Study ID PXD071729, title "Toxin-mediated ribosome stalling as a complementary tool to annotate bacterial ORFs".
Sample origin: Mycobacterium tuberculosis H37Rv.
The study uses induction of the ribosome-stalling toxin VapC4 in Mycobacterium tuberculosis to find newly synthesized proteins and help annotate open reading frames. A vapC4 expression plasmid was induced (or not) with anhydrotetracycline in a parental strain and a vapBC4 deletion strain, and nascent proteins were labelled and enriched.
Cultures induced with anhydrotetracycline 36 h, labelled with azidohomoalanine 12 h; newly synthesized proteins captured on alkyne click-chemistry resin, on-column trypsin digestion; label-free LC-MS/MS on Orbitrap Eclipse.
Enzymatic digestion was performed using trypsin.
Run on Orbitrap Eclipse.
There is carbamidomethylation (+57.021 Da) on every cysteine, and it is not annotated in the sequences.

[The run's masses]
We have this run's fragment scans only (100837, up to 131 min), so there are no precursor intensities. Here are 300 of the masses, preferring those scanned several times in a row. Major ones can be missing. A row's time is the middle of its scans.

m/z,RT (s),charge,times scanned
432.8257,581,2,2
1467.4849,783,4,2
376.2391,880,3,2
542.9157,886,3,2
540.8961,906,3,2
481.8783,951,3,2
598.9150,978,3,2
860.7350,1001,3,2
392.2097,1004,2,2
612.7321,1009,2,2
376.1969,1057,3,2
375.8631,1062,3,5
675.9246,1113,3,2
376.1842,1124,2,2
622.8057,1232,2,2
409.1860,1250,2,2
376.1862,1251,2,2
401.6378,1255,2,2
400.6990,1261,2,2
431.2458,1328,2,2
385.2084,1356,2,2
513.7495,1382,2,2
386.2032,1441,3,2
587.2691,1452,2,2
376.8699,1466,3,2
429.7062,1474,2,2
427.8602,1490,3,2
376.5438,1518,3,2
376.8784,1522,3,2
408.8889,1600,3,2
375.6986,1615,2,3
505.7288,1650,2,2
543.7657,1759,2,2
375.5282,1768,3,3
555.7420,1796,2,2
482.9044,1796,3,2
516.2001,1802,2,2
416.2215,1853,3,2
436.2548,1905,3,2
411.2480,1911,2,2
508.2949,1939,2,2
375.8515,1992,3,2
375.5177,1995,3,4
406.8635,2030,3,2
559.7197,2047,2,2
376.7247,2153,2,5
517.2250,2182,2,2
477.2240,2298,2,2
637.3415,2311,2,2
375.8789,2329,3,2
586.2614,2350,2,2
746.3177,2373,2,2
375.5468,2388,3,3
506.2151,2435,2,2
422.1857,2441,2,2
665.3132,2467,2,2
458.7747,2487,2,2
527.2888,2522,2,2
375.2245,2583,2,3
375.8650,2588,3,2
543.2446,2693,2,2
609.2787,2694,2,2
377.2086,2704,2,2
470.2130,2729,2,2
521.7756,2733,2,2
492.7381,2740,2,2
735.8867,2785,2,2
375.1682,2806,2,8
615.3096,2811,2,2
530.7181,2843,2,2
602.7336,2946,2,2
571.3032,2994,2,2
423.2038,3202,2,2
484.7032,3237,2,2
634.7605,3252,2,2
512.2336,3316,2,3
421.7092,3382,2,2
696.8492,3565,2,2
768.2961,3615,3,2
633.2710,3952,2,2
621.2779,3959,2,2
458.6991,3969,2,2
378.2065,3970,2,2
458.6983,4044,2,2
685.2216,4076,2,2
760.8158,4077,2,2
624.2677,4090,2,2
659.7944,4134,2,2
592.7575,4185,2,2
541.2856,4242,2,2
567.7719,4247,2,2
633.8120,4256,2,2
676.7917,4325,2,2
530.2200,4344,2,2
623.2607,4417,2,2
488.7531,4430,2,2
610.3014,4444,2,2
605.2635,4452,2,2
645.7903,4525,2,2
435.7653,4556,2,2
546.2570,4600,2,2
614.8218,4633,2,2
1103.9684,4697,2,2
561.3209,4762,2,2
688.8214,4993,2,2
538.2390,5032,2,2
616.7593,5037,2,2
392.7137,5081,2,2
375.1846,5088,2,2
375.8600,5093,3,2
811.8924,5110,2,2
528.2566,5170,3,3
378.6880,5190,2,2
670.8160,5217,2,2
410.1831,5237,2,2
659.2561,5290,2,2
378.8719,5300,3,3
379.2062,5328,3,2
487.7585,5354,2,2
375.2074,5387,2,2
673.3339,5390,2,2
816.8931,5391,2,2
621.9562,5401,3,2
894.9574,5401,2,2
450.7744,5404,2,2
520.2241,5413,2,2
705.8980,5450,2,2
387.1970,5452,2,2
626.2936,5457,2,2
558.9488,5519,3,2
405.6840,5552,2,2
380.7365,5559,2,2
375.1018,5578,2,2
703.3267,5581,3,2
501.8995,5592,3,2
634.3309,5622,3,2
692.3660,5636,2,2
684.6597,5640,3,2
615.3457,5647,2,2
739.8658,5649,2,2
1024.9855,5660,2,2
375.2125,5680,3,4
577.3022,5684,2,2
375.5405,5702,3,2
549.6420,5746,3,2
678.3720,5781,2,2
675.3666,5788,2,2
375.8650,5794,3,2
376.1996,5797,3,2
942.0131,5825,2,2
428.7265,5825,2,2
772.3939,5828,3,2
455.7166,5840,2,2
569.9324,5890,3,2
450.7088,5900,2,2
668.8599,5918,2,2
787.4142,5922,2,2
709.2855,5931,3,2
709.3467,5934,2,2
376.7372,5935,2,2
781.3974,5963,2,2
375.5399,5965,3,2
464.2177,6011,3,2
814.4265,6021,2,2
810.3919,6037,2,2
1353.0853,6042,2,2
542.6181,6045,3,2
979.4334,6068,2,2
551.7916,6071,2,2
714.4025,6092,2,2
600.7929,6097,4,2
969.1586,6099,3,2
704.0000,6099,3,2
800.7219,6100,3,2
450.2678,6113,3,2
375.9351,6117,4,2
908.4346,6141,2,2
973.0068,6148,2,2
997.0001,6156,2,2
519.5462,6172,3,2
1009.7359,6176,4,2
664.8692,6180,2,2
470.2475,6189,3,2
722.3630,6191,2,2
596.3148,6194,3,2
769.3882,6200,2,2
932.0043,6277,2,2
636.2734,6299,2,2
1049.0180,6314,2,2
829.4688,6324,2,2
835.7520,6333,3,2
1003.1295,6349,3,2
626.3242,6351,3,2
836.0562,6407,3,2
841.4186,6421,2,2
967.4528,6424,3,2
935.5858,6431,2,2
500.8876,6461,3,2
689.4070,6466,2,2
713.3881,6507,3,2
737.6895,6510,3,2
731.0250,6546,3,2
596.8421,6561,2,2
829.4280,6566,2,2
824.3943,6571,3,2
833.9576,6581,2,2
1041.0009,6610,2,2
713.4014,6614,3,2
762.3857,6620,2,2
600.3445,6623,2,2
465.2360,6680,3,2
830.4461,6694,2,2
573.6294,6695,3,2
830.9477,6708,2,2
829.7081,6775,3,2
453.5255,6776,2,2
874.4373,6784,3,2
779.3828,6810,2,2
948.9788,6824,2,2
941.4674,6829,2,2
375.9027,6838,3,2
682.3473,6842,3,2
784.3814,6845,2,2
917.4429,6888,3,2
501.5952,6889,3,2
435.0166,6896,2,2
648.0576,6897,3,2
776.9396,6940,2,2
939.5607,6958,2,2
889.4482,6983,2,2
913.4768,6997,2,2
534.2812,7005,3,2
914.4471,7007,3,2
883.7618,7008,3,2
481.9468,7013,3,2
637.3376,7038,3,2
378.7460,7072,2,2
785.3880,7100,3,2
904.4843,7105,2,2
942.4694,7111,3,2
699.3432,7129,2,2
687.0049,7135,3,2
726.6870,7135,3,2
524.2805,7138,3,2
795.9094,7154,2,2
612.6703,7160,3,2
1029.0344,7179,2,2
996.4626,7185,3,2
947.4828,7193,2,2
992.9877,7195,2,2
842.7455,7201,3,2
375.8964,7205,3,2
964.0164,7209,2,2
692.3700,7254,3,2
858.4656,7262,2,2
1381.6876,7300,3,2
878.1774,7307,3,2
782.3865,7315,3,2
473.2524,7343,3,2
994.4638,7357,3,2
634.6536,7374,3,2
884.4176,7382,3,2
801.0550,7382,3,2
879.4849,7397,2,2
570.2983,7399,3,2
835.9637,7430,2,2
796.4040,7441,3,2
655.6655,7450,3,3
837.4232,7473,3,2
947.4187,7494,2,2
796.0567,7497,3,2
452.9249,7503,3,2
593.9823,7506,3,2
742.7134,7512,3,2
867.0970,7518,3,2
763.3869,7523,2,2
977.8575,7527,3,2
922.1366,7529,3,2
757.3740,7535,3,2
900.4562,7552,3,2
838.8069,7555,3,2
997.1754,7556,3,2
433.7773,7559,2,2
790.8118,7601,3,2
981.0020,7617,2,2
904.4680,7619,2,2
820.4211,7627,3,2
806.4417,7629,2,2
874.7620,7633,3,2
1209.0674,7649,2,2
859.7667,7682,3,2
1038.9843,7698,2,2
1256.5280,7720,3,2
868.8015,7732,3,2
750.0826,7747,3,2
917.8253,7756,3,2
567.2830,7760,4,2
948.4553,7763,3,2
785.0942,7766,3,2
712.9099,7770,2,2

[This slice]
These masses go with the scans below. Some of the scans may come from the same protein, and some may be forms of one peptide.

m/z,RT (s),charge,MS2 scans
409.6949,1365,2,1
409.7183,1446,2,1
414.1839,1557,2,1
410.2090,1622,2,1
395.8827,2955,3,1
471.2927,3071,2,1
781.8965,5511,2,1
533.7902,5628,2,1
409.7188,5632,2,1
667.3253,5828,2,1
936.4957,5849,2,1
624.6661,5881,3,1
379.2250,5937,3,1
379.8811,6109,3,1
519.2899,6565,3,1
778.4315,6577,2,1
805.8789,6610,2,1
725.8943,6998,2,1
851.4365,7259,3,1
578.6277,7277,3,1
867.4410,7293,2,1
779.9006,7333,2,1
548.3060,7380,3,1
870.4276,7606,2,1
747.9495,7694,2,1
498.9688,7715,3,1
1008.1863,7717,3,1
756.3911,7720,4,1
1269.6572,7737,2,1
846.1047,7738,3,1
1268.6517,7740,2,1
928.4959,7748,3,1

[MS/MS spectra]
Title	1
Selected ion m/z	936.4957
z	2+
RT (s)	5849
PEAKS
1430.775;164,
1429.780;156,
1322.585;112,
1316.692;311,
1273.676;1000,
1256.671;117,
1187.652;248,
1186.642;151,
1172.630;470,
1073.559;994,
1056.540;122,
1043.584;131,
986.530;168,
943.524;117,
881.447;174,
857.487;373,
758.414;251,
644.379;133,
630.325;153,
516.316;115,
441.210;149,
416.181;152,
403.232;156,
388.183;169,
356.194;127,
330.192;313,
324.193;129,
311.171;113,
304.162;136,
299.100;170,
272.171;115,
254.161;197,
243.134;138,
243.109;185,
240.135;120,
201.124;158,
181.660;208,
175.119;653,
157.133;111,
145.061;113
Peak assignments:
- 145.061: int. GS
- 157.133: a2
- 175.119: y1
- 201.124: int. VT
- 243.109: int. NQ
- 304.162: y2
- 356.194: b4
- 403.232: y3
- 516.316: y4
- 644.379: y5
- 758.414: y6
- 857.487: y7
- 986.530: y8
- 1056.540: y9-NH3
- 1073.559: y9
- 1172.630: y10
- 1273.676: y11
- 1429.780: y13
- 1430.775: y13 iso1
Call: IANGSGVTVSEVNQLVER
Estimated probability: 99%

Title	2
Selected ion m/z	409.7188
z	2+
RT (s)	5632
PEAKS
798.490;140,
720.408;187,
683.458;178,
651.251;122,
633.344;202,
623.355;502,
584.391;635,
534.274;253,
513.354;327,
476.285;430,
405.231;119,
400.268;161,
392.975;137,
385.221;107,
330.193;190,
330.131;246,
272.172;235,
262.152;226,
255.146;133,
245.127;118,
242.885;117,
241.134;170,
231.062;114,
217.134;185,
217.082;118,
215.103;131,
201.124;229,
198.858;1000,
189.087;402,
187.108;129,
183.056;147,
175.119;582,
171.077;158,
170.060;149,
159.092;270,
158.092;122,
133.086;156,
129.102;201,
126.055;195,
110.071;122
Peak assignments:
- 158.092: y1-NH3
- 175.119: y1
- 385.221: b3
Call: RLDAGMR
Estimated probability: 85%
Probable second peptide in the scan: SEVDDVALKPR, 3+, precursor 410.22. Ions: b2 217.082, y2 272.172, y3 400.268, y4 513.354, y5 584.391, y6 683.458

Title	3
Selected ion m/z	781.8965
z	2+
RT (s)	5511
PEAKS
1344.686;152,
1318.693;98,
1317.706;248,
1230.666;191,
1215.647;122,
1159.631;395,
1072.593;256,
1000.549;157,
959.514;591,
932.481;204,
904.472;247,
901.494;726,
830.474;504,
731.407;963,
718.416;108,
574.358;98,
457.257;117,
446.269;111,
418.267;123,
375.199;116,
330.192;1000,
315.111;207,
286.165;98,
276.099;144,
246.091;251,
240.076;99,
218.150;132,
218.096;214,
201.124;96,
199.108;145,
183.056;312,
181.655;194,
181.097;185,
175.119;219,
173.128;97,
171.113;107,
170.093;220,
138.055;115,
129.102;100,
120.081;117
Peak assignments:
- 171.113: int. PT-CO
- 173.128: int. SL-CO
- 175.119: y1
- 181.097: int. PT-H2O
- 199.108: int. PT
- 201.124: int. SL
- 218.096: a2
- 246.091: b2
- 315.111: b3-H2O
- 731.407: y7
- 830.474: y8
- 959.514: y9
- 1072.593: y10
- 1159.631: y11
- 1230.666: y12
- 1317.706: y13
Call: NMSASLEVPTATSVR
Estimated probability: 99%

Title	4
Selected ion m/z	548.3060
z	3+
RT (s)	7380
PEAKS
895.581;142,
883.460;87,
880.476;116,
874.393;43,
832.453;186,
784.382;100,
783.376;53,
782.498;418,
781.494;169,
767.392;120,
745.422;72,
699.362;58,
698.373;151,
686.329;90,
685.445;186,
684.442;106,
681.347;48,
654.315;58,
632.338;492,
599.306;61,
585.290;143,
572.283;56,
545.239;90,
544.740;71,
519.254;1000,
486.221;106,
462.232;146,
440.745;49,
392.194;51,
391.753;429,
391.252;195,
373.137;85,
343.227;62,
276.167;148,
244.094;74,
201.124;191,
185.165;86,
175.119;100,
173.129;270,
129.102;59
Peak assignments:
- 173.129: int. IS-CO
- 175.119: y1
- 185.165: a2
- 201.124: int. IS
- 244.094: int. NE
- 276.167: y2
- 373.137: int. NEE
- 462.232: y4
- 486.221: int. NEEL
- 519.254: y5
- 585.290: b5
- 632.338: y6
- 681.347: b6-NH3
- 698.373: b6
- 745.422: y7
- 832.453: y8
- 880.476: b8-H2O
Call: IVNEELISILGGETR
Estimated probability: 99%

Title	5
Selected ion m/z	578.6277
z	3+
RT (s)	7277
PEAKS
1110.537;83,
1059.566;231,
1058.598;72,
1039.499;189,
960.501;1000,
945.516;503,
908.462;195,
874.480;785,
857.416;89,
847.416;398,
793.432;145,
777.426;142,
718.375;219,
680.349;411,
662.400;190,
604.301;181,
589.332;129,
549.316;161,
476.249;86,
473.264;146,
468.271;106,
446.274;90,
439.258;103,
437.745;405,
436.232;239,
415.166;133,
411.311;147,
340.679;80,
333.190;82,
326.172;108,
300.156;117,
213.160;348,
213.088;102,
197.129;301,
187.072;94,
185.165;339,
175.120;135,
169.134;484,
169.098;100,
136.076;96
Peak assignments:
- 175.120: y1
- 187.072: b2
- 300.156: b3
- 340.679: y6^2
- 468.271: y4
- 604.301: y11^2
- 680.349: y6
- 793.432: y7
- 908.462: y8
- 1039.499: y9
- 1110.537: y10
Call: GEILNPAMDLPDVHGR
Estimated probability: 99%
Probable second peptide in the scan: VLAPDLIGFGR, 2+, precursor 579.34. Ions: b2 213.160, y4 436.232, y5 549.316, y6 662.400, y7 777.426, y8 874.480, y9 945.516, y10 1058.598

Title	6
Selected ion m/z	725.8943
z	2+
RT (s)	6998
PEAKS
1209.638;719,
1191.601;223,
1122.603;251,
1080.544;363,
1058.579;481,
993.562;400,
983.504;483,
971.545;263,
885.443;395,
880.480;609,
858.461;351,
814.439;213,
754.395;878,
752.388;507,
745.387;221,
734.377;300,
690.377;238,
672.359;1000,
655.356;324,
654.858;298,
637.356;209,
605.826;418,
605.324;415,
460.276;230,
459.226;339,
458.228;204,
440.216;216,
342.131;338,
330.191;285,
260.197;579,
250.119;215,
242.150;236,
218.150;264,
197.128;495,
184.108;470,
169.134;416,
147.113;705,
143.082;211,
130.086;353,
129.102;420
Peak assignments:
- 129.102: y1-H2O
- 130.086: y1-NH3
- 143.082: b2
- 147.113: y1
- 242.150: b3
- 260.197: y2
- 440.216: b5-H2O
- 458.228: b5
- 605.324: y10^2
- 605.826: y10^2 iso1
- 637.356: y5
- 654.858: y11^2
- 655.356: y11^2 iso1
- 690.377: y12^2
- 734.377: y6-H2O
- 752.388: y6
- 814.439: b8
- 880.480: y7
- 993.562: y8
- 1122.603: y9
- 1191.601: b11
- 1209.638: y10
Call: AAVSEIKDFTEIK
Estimated probability: 99%
Probable second peptide in the scan: NPPVFDPNTHSISVPDELAK, 3+, precursor 726.37. Ions: y2 218.150, y4 460.276, y6 672.359, y8 858.461, y9 971.545, y10 1058.579

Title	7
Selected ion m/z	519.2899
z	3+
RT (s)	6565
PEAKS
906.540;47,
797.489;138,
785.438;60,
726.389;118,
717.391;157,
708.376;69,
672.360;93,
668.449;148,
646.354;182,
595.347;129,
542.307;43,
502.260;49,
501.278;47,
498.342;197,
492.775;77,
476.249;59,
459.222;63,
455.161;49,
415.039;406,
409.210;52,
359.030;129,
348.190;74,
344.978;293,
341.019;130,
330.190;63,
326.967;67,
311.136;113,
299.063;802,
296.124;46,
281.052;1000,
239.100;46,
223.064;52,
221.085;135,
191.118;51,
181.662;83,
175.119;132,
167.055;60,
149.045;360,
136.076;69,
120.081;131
Peak assignments:
- 348.190: y4
- 459.222: y5-NH3
- 476.249: y5
- 595.347: b6
- 646.354: y7
- 708.376: b7-H2O
- 717.391: y8
- 726.389: b7
Call: TPPTVVMLAGLQGSGK
Estimated probability: 90%

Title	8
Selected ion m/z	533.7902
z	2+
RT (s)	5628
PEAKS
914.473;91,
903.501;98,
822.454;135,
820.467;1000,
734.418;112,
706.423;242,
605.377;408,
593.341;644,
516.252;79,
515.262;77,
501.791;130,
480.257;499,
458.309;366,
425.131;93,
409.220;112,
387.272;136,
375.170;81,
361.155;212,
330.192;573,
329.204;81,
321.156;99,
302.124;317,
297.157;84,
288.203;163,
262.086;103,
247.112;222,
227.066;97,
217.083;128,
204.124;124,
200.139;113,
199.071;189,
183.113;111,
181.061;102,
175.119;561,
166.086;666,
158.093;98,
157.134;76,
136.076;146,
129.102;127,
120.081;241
Peak assignments:
- 136.076: immonium Y
- 158.093: y1-NH3
- 175.119: y1
- 183.113: b2-CH4SO
- 247.112: b2
- 262.086: int. M(+15.99)N
- 297.157: b3-CH4SO
- 321.156: y2-NH3
- 361.155: b3
- 375.170: int. M(+15.99)NL
- 409.220: y3
- 480.257: y4
- 501.791: precursor-CH4SO^2
- 593.341: y5
- 706.423: y6
- 820.467: y7
- 903.501: y8-CH4SO
Call: VM(+15.99)NLIAAYR
Estimated probability: 99%
Probable second peptide in the scan: EDSEFAVLR, 2+, precursor 533.26. Ions: y2 288.203, y3 387.272, y4 458.309, y5 605.377, y6 734.418

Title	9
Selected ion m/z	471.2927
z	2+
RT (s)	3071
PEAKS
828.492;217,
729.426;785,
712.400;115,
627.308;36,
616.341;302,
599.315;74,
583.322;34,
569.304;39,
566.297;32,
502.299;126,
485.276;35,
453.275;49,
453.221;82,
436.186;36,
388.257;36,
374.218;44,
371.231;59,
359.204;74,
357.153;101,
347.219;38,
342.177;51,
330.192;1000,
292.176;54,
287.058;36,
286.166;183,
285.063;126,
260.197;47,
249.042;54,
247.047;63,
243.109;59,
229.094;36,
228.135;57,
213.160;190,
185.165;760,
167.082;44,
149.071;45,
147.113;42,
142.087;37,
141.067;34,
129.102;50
Peak assignments:
- 129.102: y1-H2O
- 147.113: y1
- 185.165: a2
- 213.160: b2
- 228.135: int. IN
- 229.094: int. NN
- 243.109: int. NQ
- 260.197: y2
- 342.177: int. INN
- 357.153: int. NNQ
- 371.231: y3-NH3
- 388.257: y3
- 485.276: y4-NH3
- 502.299: y4
- 599.315: y5-NH3
- 616.341: y5
- 712.400: y6-NH3
- 729.426: y6
- 828.492: y7
Call: IVINNQLK
Estimated probability: 99%

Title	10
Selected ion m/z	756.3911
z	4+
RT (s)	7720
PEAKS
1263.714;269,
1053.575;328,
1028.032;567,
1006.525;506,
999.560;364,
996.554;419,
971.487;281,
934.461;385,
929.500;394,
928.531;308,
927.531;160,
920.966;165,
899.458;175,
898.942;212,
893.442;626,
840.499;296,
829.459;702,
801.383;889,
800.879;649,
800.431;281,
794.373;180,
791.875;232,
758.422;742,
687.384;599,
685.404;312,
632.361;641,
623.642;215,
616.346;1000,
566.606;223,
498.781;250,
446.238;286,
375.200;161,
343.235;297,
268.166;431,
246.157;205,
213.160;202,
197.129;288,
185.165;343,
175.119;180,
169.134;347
Peak assignments:
- 175.119: y1
- 246.157: y2
- 268.166: int. PVA
- 375.200: y3
- 446.238: y4
- 616.346: y6
- 687.384: y7
- 758.422: y8
- 829.459: y9
- 928.531: y10
- 999.560: y11
Call: AGVPVFAPHPGASPESGPGDPVAVAAAGLAEAR
Estimated probability: 90%
Probable second peptide in the scan: IGHEVEEVIPLGPVDGPVTVGR, 3+, precursor 757.08. Ions: y7 685.404, b7 794.373, y8 800.431, b8 893.442, y10 996.554, b9 1006.525, y11 1053.575, y13 1263.714

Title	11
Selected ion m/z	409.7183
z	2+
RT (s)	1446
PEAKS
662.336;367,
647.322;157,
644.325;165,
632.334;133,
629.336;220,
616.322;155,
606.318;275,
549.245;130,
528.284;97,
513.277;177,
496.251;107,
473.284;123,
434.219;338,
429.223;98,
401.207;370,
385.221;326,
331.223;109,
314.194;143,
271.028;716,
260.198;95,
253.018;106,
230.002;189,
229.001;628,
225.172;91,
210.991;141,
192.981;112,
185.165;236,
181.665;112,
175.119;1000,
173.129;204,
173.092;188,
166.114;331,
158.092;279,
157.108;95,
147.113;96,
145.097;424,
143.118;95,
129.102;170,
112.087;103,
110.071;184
Peak assignments:
- 112.087: immonium R-NH3
- 157.108: y1-H2O
- 158.092: y1-NH3
- 175.119: y1
- 385.221: b3
- 401.207: precursor-NH3^2
- 434.219: y4
- 496.251: b5-NH3
- 513.277: b5
- 549.245: y5
- 616.322: a6
- 644.325: b6
- 662.336: y6
Call: RLDAGMR
Estimated probability: 99%

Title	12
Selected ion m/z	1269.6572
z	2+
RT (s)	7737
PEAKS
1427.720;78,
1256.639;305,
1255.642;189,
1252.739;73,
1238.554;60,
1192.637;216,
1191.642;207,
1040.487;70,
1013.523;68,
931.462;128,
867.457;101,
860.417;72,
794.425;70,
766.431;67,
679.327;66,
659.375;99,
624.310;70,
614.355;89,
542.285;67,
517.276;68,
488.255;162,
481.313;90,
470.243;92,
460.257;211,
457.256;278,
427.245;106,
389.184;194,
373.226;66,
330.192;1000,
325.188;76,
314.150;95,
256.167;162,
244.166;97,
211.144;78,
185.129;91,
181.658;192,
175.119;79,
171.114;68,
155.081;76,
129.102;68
Peak assignments:
- 129.102: y1-H2O
- 244.166: y2
- 314.150: b3-H2O
- 389.184: b4
- 460.257: a5
- 470.243: b5-H2O
- 488.255: b5
- 867.457: y8-CH4SO
- 931.462: y8
- 1191.642: y12-CH4SO
- 1192.637: y12-CH4SO iso1
- 1255.642: y12
- 1256.639: y12 iso1
Call: SPFGVPGMPGLAGLPGGLPDLSQM(+15.99)PK at M+2
Estimated probability: 60%

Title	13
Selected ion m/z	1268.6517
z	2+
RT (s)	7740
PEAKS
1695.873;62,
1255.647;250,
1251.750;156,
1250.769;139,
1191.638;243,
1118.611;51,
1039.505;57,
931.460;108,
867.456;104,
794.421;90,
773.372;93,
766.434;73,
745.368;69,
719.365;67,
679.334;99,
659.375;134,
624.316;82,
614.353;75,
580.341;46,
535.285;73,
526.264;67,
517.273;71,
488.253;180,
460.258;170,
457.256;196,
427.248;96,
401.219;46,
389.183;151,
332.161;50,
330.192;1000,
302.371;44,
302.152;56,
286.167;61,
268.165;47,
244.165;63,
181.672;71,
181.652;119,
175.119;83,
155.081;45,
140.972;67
Peak assignments:
- 244.165: y2
- 268.165: int. PGL
- 302.152: int. PFG
- 332.161: b3
- 389.183: b4
- 401.219: int. PFGV
- 460.258: a5
- 488.253: b5
- 624.316: b7-H2O
- 719.365: y6
- 745.368: a8
- 773.372: b8
- 867.456: y8-CH4SO
- 931.460: y8
- 1191.638: y12-CH4SO
- 1255.647: y12
Call: SPFGVPGMPGLAGLPGGLPDLSQM(+15.99)PK
Estimated probability: 90%

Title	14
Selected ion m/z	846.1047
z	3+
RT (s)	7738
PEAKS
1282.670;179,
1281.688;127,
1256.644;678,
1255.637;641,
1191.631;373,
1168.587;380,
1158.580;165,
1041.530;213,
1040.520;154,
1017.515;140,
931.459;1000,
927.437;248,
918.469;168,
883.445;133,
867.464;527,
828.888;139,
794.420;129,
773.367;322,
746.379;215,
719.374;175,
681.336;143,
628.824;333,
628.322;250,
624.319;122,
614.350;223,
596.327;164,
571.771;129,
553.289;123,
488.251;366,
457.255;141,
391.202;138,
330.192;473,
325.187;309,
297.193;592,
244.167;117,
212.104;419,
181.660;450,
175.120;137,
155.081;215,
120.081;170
The same neutral mass as scan 13, at another charge and at about the same time. Shared peaks include that scan's b5, b8, y2, y6, y8 and y12.
Peak assignments:
- 120.081: immonium F
- 212.104: int. PGG
- 244.167: y2
- 325.187: int. GLPG
- 391.202: y3
- 488.251: b5
- 596.327: y12-CH4SO^2
- 624.319: b7-H2O
- 628.322: y12^2
- 628.824: y12^2 iso1
- 719.374: y6
- 773.367: b8
- 867.464: y8-CH4SO
- 927.437: b10
- 931.459: y8
- 1040.520: b11
- 1158.580: y11
- 1168.587: b13
- 1191.631: y12-CH4SO
- 1255.637: y12
- 1256.644: y12 iso1
- 1281.688: b14
Call: SPFGVPGMPGLAGLPGGLPDLSQM(+15.99)PK
Estimated probability: 90%

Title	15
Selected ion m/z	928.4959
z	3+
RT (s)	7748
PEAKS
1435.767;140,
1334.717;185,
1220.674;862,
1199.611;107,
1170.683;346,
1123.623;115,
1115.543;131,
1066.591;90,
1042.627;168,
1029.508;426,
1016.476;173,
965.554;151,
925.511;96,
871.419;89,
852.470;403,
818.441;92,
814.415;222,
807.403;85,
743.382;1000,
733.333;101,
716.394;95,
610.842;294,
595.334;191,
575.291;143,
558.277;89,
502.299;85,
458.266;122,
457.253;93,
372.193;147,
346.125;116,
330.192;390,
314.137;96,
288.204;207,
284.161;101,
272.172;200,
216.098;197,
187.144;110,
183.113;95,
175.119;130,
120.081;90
Peak assignments:
- 120.081: immonium F
- 175.119: y1
- 187.144: a2
- 216.098: int. TN
- 272.172: y2
- 284.161: int. SVP
- 346.125: int. TED
- 595.334: y5
- 610.842: y12^2
- 818.441: y16^2
- 852.470: y8
- 925.511: y18^2
- 965.554: y9
- 1123.623: y11
- 1220.674: y12
- 1334.717: y13
- 1435.767: y14
Call: LTTEDFAGVTISLTNPGTIGTVHSVPR
Estimated probability: 99%

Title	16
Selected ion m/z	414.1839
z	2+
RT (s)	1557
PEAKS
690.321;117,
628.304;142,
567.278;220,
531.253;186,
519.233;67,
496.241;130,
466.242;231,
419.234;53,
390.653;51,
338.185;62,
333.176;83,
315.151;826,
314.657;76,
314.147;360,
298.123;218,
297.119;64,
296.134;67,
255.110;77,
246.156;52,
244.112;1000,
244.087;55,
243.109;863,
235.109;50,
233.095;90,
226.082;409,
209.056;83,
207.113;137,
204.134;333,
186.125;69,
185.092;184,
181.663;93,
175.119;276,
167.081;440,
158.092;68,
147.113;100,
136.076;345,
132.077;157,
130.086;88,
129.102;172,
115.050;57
Peak assignments:
- 129.102: y1-H2O
- 130.086: y1-NH3
- 136.076: immonium Y
- 147.113: y1
- 186.125: y2-H2O
- 204.134: y2
- 233.095: a2
- 333.176: y3
- 496.241: y4
- 567.278: y5
Call: EMAYEGK
Estimated probability: 99%

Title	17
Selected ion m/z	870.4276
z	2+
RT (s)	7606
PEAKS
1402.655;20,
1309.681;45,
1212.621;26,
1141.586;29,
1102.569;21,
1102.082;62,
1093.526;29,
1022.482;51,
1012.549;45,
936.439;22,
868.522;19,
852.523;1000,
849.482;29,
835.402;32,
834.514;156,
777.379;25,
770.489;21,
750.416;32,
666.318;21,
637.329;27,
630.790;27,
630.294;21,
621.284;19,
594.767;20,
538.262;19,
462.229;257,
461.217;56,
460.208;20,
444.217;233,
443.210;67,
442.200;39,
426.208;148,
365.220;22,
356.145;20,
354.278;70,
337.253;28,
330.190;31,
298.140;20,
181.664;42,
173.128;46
Peak assignments:
- 173.128: a2
- 298.140: b3-H2O
- 538.262: y4
- 637.329: y5
- 750.416: y6
- 849.482: y7
- 1012.549: y8
- 1141.586: y9
- 1212.621: y10
- 1309.681: y11
Call: SLDDPAEYVLVESFR
Estimated probability: 90%

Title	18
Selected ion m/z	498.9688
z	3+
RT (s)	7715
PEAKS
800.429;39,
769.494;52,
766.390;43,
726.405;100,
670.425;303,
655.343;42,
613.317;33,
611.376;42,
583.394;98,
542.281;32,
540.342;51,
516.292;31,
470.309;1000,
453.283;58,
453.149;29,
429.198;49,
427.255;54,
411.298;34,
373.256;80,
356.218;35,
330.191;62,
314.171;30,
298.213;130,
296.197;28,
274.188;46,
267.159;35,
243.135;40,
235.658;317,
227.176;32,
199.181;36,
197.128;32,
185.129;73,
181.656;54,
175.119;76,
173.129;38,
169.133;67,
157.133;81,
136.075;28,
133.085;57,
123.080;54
Peak assignments:
- 157.133: a2
- 169.133: int. PV-CO
- 175.119: y1
- 185.129: b2
- 197.128: int. PV
- 199.181: int. LL-CO
- 227.176: int. LL
- 235.658: y4^2
- 243.135: int. LE
- 274.188: y2
- 296.197: int. PVV
- 298.213: b3
- 314.171: int. LEA
- 356.218: int. LLE
- 373.256: y3
- 411.298: b4
- 427.255: int. ALLE
- 429.198: int. LEAD
- 453.283: y4-NH3
- 470.309: y4
- 540.342: b5
- 583.394: y5
- 611.376: b6
- 670.425: y6
- 726.405: b7
- 769.494: y7
Call: LALLEADVSLPVVR
Estimated probability: 99%

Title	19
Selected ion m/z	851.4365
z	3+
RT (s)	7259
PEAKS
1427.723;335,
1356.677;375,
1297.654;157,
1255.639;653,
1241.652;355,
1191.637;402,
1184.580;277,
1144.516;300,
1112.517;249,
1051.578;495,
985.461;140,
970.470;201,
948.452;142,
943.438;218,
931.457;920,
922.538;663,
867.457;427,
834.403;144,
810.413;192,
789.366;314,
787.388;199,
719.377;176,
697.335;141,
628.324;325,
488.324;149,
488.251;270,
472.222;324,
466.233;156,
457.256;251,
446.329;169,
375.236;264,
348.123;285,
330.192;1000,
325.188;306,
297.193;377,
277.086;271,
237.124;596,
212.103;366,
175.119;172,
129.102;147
Relative to scan 14, this peptide measures about 16.00 Da heavier. Shared peaks include that scan's b5, y6, y8, y12 and y12^2. Moved by the same mass: that scan's b8 to 789.366, b10 to 943.438, b13 to 1184.580.
Peak assignments:
- 129.102: y1-H2O
- 212.103: int. PGG
- 325.188: int. GLPG
- 466.233: y8^2
- 488.251: b5
- 628.324: y12^2
- 719.377: y6
- 789.366: b8
- 834.403: y7
- 867.457: y8-CH4SO
- 931.457: y8
- 943.438: b10
- 1184.580: b13
- 1191.637: y12-CH4SO
- 1255.639: y12
- 1297.654: b14
Call: SPFGVPGM(+15.99)PGLAGLPGGLPDLSQM(+15.99)PK
Estimated probability: 90%

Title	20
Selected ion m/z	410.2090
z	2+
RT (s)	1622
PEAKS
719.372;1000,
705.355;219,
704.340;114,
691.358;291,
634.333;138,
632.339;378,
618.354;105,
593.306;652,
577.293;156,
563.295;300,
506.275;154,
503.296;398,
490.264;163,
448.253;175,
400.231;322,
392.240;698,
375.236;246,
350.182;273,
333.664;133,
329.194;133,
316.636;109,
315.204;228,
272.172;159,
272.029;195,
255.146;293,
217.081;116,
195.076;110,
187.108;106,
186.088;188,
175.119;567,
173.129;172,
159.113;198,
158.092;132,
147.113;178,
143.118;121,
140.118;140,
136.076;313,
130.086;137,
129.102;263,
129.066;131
Peak assignments:
- 129.066: b2
- 136.076: immonium Y
- 158.092: a3
- 175.119: y1
- 186.088: b3
- 255.146: y2-NH3
- 272.172: y2
- 329.194: y3
- 400.231: y4
- 563.295: y5
- 634.333: y6
- 691.358: y7
Call: GAGAYAGPR
Estimated probability: 99%

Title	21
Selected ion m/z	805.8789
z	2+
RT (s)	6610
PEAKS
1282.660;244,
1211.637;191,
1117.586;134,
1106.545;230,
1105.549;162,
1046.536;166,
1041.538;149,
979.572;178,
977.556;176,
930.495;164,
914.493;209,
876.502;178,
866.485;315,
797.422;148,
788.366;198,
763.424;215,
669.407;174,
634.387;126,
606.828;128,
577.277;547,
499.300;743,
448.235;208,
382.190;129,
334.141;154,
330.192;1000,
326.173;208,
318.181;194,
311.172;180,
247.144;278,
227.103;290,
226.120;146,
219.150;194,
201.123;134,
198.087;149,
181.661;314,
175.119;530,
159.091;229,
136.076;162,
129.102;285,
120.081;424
Peak assignments:
- 175.119: y1
- 499.300: y5
- 669.407: y7
- 914.493: y10
Call: MMSSM(+15.99)LGGMGIPGIGR
Estimated probability: 60%
Close rivals: M(+15.99)MSSMLGGMGIPGIGR - 10%; MM(+15.99)SSMLGGMGIPGIGR - 10%; MMSSMLGGM(+15.99)GIPGIGR - 5%

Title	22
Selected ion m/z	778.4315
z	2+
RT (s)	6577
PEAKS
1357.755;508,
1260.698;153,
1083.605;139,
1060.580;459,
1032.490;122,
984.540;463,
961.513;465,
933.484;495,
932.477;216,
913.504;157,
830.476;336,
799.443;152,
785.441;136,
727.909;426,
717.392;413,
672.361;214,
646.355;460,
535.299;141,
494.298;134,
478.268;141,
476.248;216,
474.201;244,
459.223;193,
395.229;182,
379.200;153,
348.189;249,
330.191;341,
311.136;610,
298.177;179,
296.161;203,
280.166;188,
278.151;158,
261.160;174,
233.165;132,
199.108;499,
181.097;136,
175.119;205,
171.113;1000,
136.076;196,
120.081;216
Same neutral mass as scan 7, in a different charge state and at about the same time. The peaks in common include that scan's y4, y5, y7 and y8.
Peak assignments:
- 171.113: a2
- 181.097: b2-H2O
- 199.108: b2
- 278.151: b3-H2O
- 280.166: int. PTV-H2O
- 296.161: b3
- 298.177: int. PTV
- 348.189: y4
- 379.200: b4-H2O
- 395.229: int. PPTV
- 459.223: y5-NH3
- 476.248: y5
- 478.268: b5-H2O
- 494.298: int. PPTVV
- 646.355: y7
- 717.392: y8
- 727.909: y15^2
- 830.476: y9
- 961.513: y10
- 1060.580: y11
- 1260.698: y13
- 1357.755: y14
Call: TPPTVVMLAGLQGSGK
Estimated probability: 99%

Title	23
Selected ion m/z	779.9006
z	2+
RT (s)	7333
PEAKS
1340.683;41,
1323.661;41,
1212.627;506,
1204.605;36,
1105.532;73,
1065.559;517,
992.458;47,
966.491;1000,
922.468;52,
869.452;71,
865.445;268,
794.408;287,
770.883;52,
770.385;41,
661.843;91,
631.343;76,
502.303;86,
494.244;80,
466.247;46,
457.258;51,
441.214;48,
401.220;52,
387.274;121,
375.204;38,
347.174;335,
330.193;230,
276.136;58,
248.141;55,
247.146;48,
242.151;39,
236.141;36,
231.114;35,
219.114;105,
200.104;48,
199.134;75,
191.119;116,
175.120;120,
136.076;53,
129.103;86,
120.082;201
Peak assignments:
- 120.082: immonium F
- 136.076: immonium Y
- 175.120: y1
- 191.119: a2
- 200.104: int. AQ
- 219.114: b2
- 247.146: int. FV
- 248.141: int. QF-CO
- 276.136: int. QF
- 347.174: b3
- 375.204: int. QFV
- 387.274: y3
- 466.247: a4
- 494.244: b4
- 502.303: y4
- 631.343: y5
- 661.843: y11-H2O^2
- 794.408: y6
- 865.445: y7
- 966.491: y8
- 1065.559: y9
- 1212.627: y10
- 1323.661: y11-NH3
- 1340.683: y11
Call: FAQFVTAYEDIVR
Estimated probability: 99%
Probable second peptide in the scan: GALLVLDEVQTGMGR, 2+, precursor 779.92. Ions: b3 242.151, y9 992.458, y10 1105.532, y11 1204.605

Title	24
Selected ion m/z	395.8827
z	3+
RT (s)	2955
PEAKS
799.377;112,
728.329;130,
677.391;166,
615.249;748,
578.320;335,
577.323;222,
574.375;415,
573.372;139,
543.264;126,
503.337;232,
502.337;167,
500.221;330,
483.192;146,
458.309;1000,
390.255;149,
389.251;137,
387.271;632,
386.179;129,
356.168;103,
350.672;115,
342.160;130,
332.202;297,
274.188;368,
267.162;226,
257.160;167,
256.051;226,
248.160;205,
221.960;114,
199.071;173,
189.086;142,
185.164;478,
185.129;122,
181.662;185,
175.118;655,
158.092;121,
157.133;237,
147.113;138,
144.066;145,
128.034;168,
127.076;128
Peak assignments:
- 157.133: int. LA-CO
- 158.092: y1-NH3
- 175.118: y1
- 185.129: int. LA
- 257.160: y2-NH3
- 274.188: y2
- 386.179: b3
- 387.271: y3
- 458.309: y4
- 483.192: b4-NH3
- 500.221: b4
- 615.249: b5
- 728.329: b6
- 799.377: b7
Call: DNRNDLAIVR
Estimated probability: 99%

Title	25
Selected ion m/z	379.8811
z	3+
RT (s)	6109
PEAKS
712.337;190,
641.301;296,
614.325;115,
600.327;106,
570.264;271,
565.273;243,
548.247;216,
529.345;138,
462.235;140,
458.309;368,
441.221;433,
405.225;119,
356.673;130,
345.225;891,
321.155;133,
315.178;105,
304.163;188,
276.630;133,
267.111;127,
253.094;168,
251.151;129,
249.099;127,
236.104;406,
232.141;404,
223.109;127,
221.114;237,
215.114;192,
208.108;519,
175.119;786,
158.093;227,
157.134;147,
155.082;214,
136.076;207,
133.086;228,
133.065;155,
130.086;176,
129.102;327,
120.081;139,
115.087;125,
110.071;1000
Peak assignments:
- 136.076: immonium Y
- 158.093: y1-NH3
- 175.119: y1
- 215.114: y2-NH3
- 232.141: y2
- 345.225: y3
- 458.309: y4
- 462.235: b4-H2O
- 529.345: y5
Call: KSYTEALIGR
Estimated probability: 99%
Probable second peptide in the scan: EALHDQLAAEHER, 4+, precursor 380.44. Ions: y2 304.163, y3 441.221, y4 570.264, y5 641.301, y6 712.337

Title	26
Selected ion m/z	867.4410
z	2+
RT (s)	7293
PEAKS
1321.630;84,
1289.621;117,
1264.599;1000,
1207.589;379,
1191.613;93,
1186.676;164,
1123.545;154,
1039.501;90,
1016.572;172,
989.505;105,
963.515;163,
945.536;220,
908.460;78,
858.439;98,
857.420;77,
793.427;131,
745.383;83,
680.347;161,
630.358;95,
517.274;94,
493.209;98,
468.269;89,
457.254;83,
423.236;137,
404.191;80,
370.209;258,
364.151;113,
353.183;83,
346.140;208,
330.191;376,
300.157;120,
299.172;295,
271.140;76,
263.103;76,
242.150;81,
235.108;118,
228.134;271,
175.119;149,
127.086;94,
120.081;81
The same neutral mass as scan 5, in a different charge state and at about the same time. Recurring here: scan 5's b3, y1, y4, y6, y7, y8 and y9.
Peak assignments:
- 175.119: y1
- 300.157: b3
- 468.269: y4
- 680.347: y6
- 793.427: y7
- 858.439: precursor-H2O^2
- 908.460: y8
- 1039.501: y9
- 1207.589: y11
- 1321.630: y12
Call: GEILNPAMDLPDVHGR
Estimated probability: 90%
Probable second peptide in the scan: VQAAVPFYGVYDFTR, 2+, precursor 866.94. Ions: b2 228.134, b3 299.172, b4 370.209, y3 423.236, y7 857.420, y10 1264.599

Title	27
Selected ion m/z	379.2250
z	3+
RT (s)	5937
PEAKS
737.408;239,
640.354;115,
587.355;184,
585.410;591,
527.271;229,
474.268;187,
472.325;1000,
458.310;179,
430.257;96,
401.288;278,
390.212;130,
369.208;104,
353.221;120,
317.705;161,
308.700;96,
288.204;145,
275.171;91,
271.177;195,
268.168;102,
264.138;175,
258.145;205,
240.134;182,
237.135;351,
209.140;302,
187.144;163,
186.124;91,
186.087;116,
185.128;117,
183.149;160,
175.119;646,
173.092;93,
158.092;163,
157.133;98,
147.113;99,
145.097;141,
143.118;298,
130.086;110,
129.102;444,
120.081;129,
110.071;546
Peak assignments:
- 110.071: immonium H
- 129.102: y1-H2O
- 130.086: y1-NH3
- 147.113: y1
- 209.140: a2
- 237.135: b2
- 258.145: y2-NH3
- 275.171: y2
- 474.268: y4
Call: HVKPTVAQQK
Estimated probability: 90%
Probable second peptide in the scan: ANVIPLHTNR, 3+, precursor 378.88. Ions: y1 175.119, b2 186.087, y3 390.212, y4 527.271, y5 640.354, y6 737.408

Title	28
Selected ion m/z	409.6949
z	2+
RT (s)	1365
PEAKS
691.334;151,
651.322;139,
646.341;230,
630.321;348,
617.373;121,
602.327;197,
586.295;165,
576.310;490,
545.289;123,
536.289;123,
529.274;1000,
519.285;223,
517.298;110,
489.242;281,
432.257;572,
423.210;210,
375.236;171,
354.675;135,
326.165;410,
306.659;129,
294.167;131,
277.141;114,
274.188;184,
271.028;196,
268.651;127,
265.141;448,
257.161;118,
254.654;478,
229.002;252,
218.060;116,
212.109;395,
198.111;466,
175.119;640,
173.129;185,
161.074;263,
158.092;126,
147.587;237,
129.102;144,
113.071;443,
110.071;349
Peak assignments:
- 158.092: y1-NH3
- 161.074: a2
- 175.119: y1
- 265.141: y4^2
- 306.659: y5-H2O^2
- 529.274: y4
- 630.321: y5
Call: GMTPQER
Estimated probability: 95%
Probable second peptide in the scan: HRELDGSGTVR, 3+, precursor 409.55. Ions: y2 274.188, b2 294.167, y3 375.236, b3 423.210, y4 432.257, y5 519.285, y6 576.310, b5 651.322, y7 691.334

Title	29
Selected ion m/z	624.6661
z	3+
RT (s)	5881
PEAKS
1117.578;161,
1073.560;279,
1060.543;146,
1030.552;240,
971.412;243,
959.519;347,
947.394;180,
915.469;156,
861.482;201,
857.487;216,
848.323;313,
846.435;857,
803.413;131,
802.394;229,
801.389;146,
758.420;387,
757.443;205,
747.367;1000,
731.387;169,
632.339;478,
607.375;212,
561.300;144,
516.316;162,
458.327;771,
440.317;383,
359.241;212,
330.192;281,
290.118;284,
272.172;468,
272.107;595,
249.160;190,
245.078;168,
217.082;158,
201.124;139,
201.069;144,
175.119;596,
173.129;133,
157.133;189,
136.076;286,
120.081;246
Same neutral mass as scan 1, in a different charge state. Recurring here: scan 1's y1, y4, y6, y7 and y9.
Peak assignments:
- 157.133: a2
- 175.119: y1
- 516.316: y4
- 758.420: y6
- 857.487: y7
- 1073.560: y9
Call: IANGSGVTVSEVNQLVER
Estimated probability: 90%

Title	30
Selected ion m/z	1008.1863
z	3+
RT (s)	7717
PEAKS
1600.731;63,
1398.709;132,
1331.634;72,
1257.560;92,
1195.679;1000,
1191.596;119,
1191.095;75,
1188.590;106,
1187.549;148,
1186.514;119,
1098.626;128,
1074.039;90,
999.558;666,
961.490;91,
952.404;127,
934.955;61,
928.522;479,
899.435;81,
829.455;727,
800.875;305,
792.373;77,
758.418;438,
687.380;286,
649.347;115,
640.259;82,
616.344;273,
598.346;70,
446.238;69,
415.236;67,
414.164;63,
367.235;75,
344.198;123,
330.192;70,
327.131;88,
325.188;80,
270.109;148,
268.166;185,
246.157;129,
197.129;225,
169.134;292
Same neutral mass as scan 10, in a different charge state and at about the same time. Shared peaks include that scan's y2, y4, y6, y7, y8, y9, y10 and y11.
Peak assignments:
- 169.134: int. VP-CO
- 197.129: int. VP
- 246.157: y2
- 268.166: int. PVA
- 270.109: int. PGD
- 325.188: b4
- 327.131: int. GPGD
- 344.198: y7^2
- 367.235: int. PVAV
- 415.236: y9^2
- 446.238: y4
- 598.346: y13^2
- 616.344: y6
- 649.347: int. PVFAPH
- 687.380: y7
- 758.418: y8
- 829.455: y9
- 928.522: y10
- 961.490: y21^2
- 999.558: y11
- 1074.039: y24^2
- 1098.626: y12
- 1191.095: y26^2
- 1191.596: y26^2 iso1
- 1195.679: y13
Call: AGVPVFAPHPGASPESGPGDPVAVAAAGLAEAR
Estimated probability: 90%

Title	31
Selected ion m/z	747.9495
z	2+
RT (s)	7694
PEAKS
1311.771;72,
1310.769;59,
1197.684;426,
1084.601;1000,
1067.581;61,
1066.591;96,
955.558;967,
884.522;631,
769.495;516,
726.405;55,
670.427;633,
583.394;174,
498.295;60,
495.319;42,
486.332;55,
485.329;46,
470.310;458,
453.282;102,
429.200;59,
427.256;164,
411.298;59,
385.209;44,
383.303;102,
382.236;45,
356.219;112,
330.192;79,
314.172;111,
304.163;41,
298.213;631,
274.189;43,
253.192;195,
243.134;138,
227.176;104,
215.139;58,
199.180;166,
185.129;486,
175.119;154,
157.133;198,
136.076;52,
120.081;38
The same neutral mass as scan 18, in a different charge state and at about the same time. Shared peaks include that scan's b4, b7, y1, y2, y4, y5, y6 and y7.
Peak assignments:
- 157.133: a2
- 175.119: y1
- 185.129: b2
- 199.180: int. LL-CO
- 215.139: int. LE-CO
- 227.176: int. LL
- 243.134: int. LE
- 274.189: y2
- 298.213: b3
- 314.172: int. LEA
- 356.219: int. LLE
- 383.303: a4
- 411.298: b4
- 427.256: int. ALLE
- 429.200: int. LEAD
- 453.282: y4-NH3
- 470.310: y4
- 583.394: y5
- 670.427: y6
- 726.405: b7
- 769.495: y7
- 884.522: y8
- 955.558: y9
- 1066.591: y10-H2O
- 1067.581: y10-NH3
- 1084.601: y10
- 1197.684: y11
- 1310.769: y12
- 1311.771: y12 iso1
Call: LALLEADVSLPVVR
Estimated probability: 99%

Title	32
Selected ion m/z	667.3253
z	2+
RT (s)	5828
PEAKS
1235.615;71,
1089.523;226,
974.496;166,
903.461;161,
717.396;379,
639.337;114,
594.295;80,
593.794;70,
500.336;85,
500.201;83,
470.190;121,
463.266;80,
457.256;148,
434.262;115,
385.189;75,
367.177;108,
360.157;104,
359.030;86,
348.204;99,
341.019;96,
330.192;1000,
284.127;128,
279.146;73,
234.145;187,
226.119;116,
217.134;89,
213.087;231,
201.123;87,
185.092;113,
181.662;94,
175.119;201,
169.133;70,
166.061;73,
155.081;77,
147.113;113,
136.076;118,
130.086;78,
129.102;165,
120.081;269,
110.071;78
Peak assignments:
- 120.081: immonium F
- 129.102: y1-H2O
- 130.086: y1-NH3
- 147.113: y1
- 217.134: a2
- 234.145: y2
- 284.127: int. PDA
- 360.157: b3
- 367.177: int. PWT-H2O
- 385.189: int. PWT
- 434.262: y4
- 470.190: int. PDAGE
- 593.794: y11^2
- 594.295: y11^2 iso1
- 717.396: y6
- 903.461: y8
- 974.496: y9
- 1089.523: y10
Call: FPDAGEPWTVSK
Estimated probability: 99%

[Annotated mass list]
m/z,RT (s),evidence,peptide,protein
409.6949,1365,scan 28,GMTPQER,ffh
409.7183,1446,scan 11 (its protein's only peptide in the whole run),RLDAGMR,Uncharacterized protein (A0A654U5D0) (rests on one peptide)
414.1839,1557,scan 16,EMAYEGK,kgd
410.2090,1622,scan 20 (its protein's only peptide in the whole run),GAGAYAGPR,PPE43 (rests on one peptide)
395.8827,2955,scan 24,DNRNDLAIVR,kgd
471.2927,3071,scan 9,IVINNQLK,kgd
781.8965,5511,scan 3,NMSASLEVPTATSVR,kgd
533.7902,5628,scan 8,VM(+15.99)NLIAAYR,kgd
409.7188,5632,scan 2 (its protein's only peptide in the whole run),RLDAGMR,Uncharacterized protein (A0A654U5D0) (rests on one peptide)
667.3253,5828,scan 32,FPDAGEPWTVSK,mca
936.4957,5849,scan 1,IANGSGVTVSEVNQLVER,ffh
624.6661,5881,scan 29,IANGSGVTVSEVNQLVER,ffh
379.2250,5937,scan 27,HVKPTVAQQK,kgd
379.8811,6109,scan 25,KSYTEALIGR,kgd
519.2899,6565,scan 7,TPPTVVMLAGLQGSGK,ffh
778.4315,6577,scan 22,TPPTVVMLAGLQGSGK,ffh
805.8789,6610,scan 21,MMSSM(+15.99)LGGMGIPGIGR (site uncertain),ffh
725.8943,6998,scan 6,AAVSEIKDFTEIK,kgd
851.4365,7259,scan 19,SPFGVPGM(+15.99)PGLAGLPGGLPDLSQM(+15.99)PK,ffh
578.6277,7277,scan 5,GEILNPAMDLPDVHGR,mca
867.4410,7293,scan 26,GEILNPAMDLPDVHGR,mca
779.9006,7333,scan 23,FAQFVTAYEDIVR,kgd
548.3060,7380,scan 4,IVNEELISILGGETR,ffh
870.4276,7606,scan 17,SLDDPAEYVLVESFR,Conserved protein (O06569)
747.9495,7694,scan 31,LALLEADVSLPVVR,ffh
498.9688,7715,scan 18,LALLEADVSLPVVR,ffh
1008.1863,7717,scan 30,AGVPVFAPHPGASPESGPGDPVAVAAAGLAEAR,ffh
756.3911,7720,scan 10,AGVPVFAPHPGASPESGPGDPVAVAAAGLAEAR,ffh
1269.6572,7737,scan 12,SPFGVPGMPGLAGLPGGLPDLSQM(+15.99)PK at M+2 (uncertain),"ffh, if the peptide is right"
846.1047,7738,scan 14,SPFGVPGMPGLAGLPGGLPDLSQM(+15.99)PK,ffh
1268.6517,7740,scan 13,SPFGVPGMPGLAGLPGGLPDLSQM(+15.99)PK,ffh
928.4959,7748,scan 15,LTTEDFAGVTISLTNPGTIGTVHSVPR,kgd

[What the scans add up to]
- Scans 1, 4, 7, 10, 13, 14, 18, 19, 21, 22, 28, 29, 30 and 31: 8 peptides of Signal recognition particle protein (ffh, P9WGD7). These scans cover residues 36-49, 77-91, 98-113, 154-186, 386-392, 406-423, 430-445 and 477-502 of its 525 residues. Scan 12 may belong here too.
- Scans 3, 6, 8, 9, 15, 16, 23, 24, 25 and 27: 10 peptides of Multifunctional 2-oxoglutarate metabolism enzyme (kgd, P9WIS5). These scans cover residues 117-131, 143-150, 226-238, 245-271, 372-380, 473-482, 776-785, 873-879, 1081-1093 and 1134-1143 of its 1231 residues.
- Scans 5, 26 and 32: 2 peptides of Mycothiol S-conjugate amidase (mca, P9WJN1). These scans cover residues 45-60 and 162-173 of its 288 residues.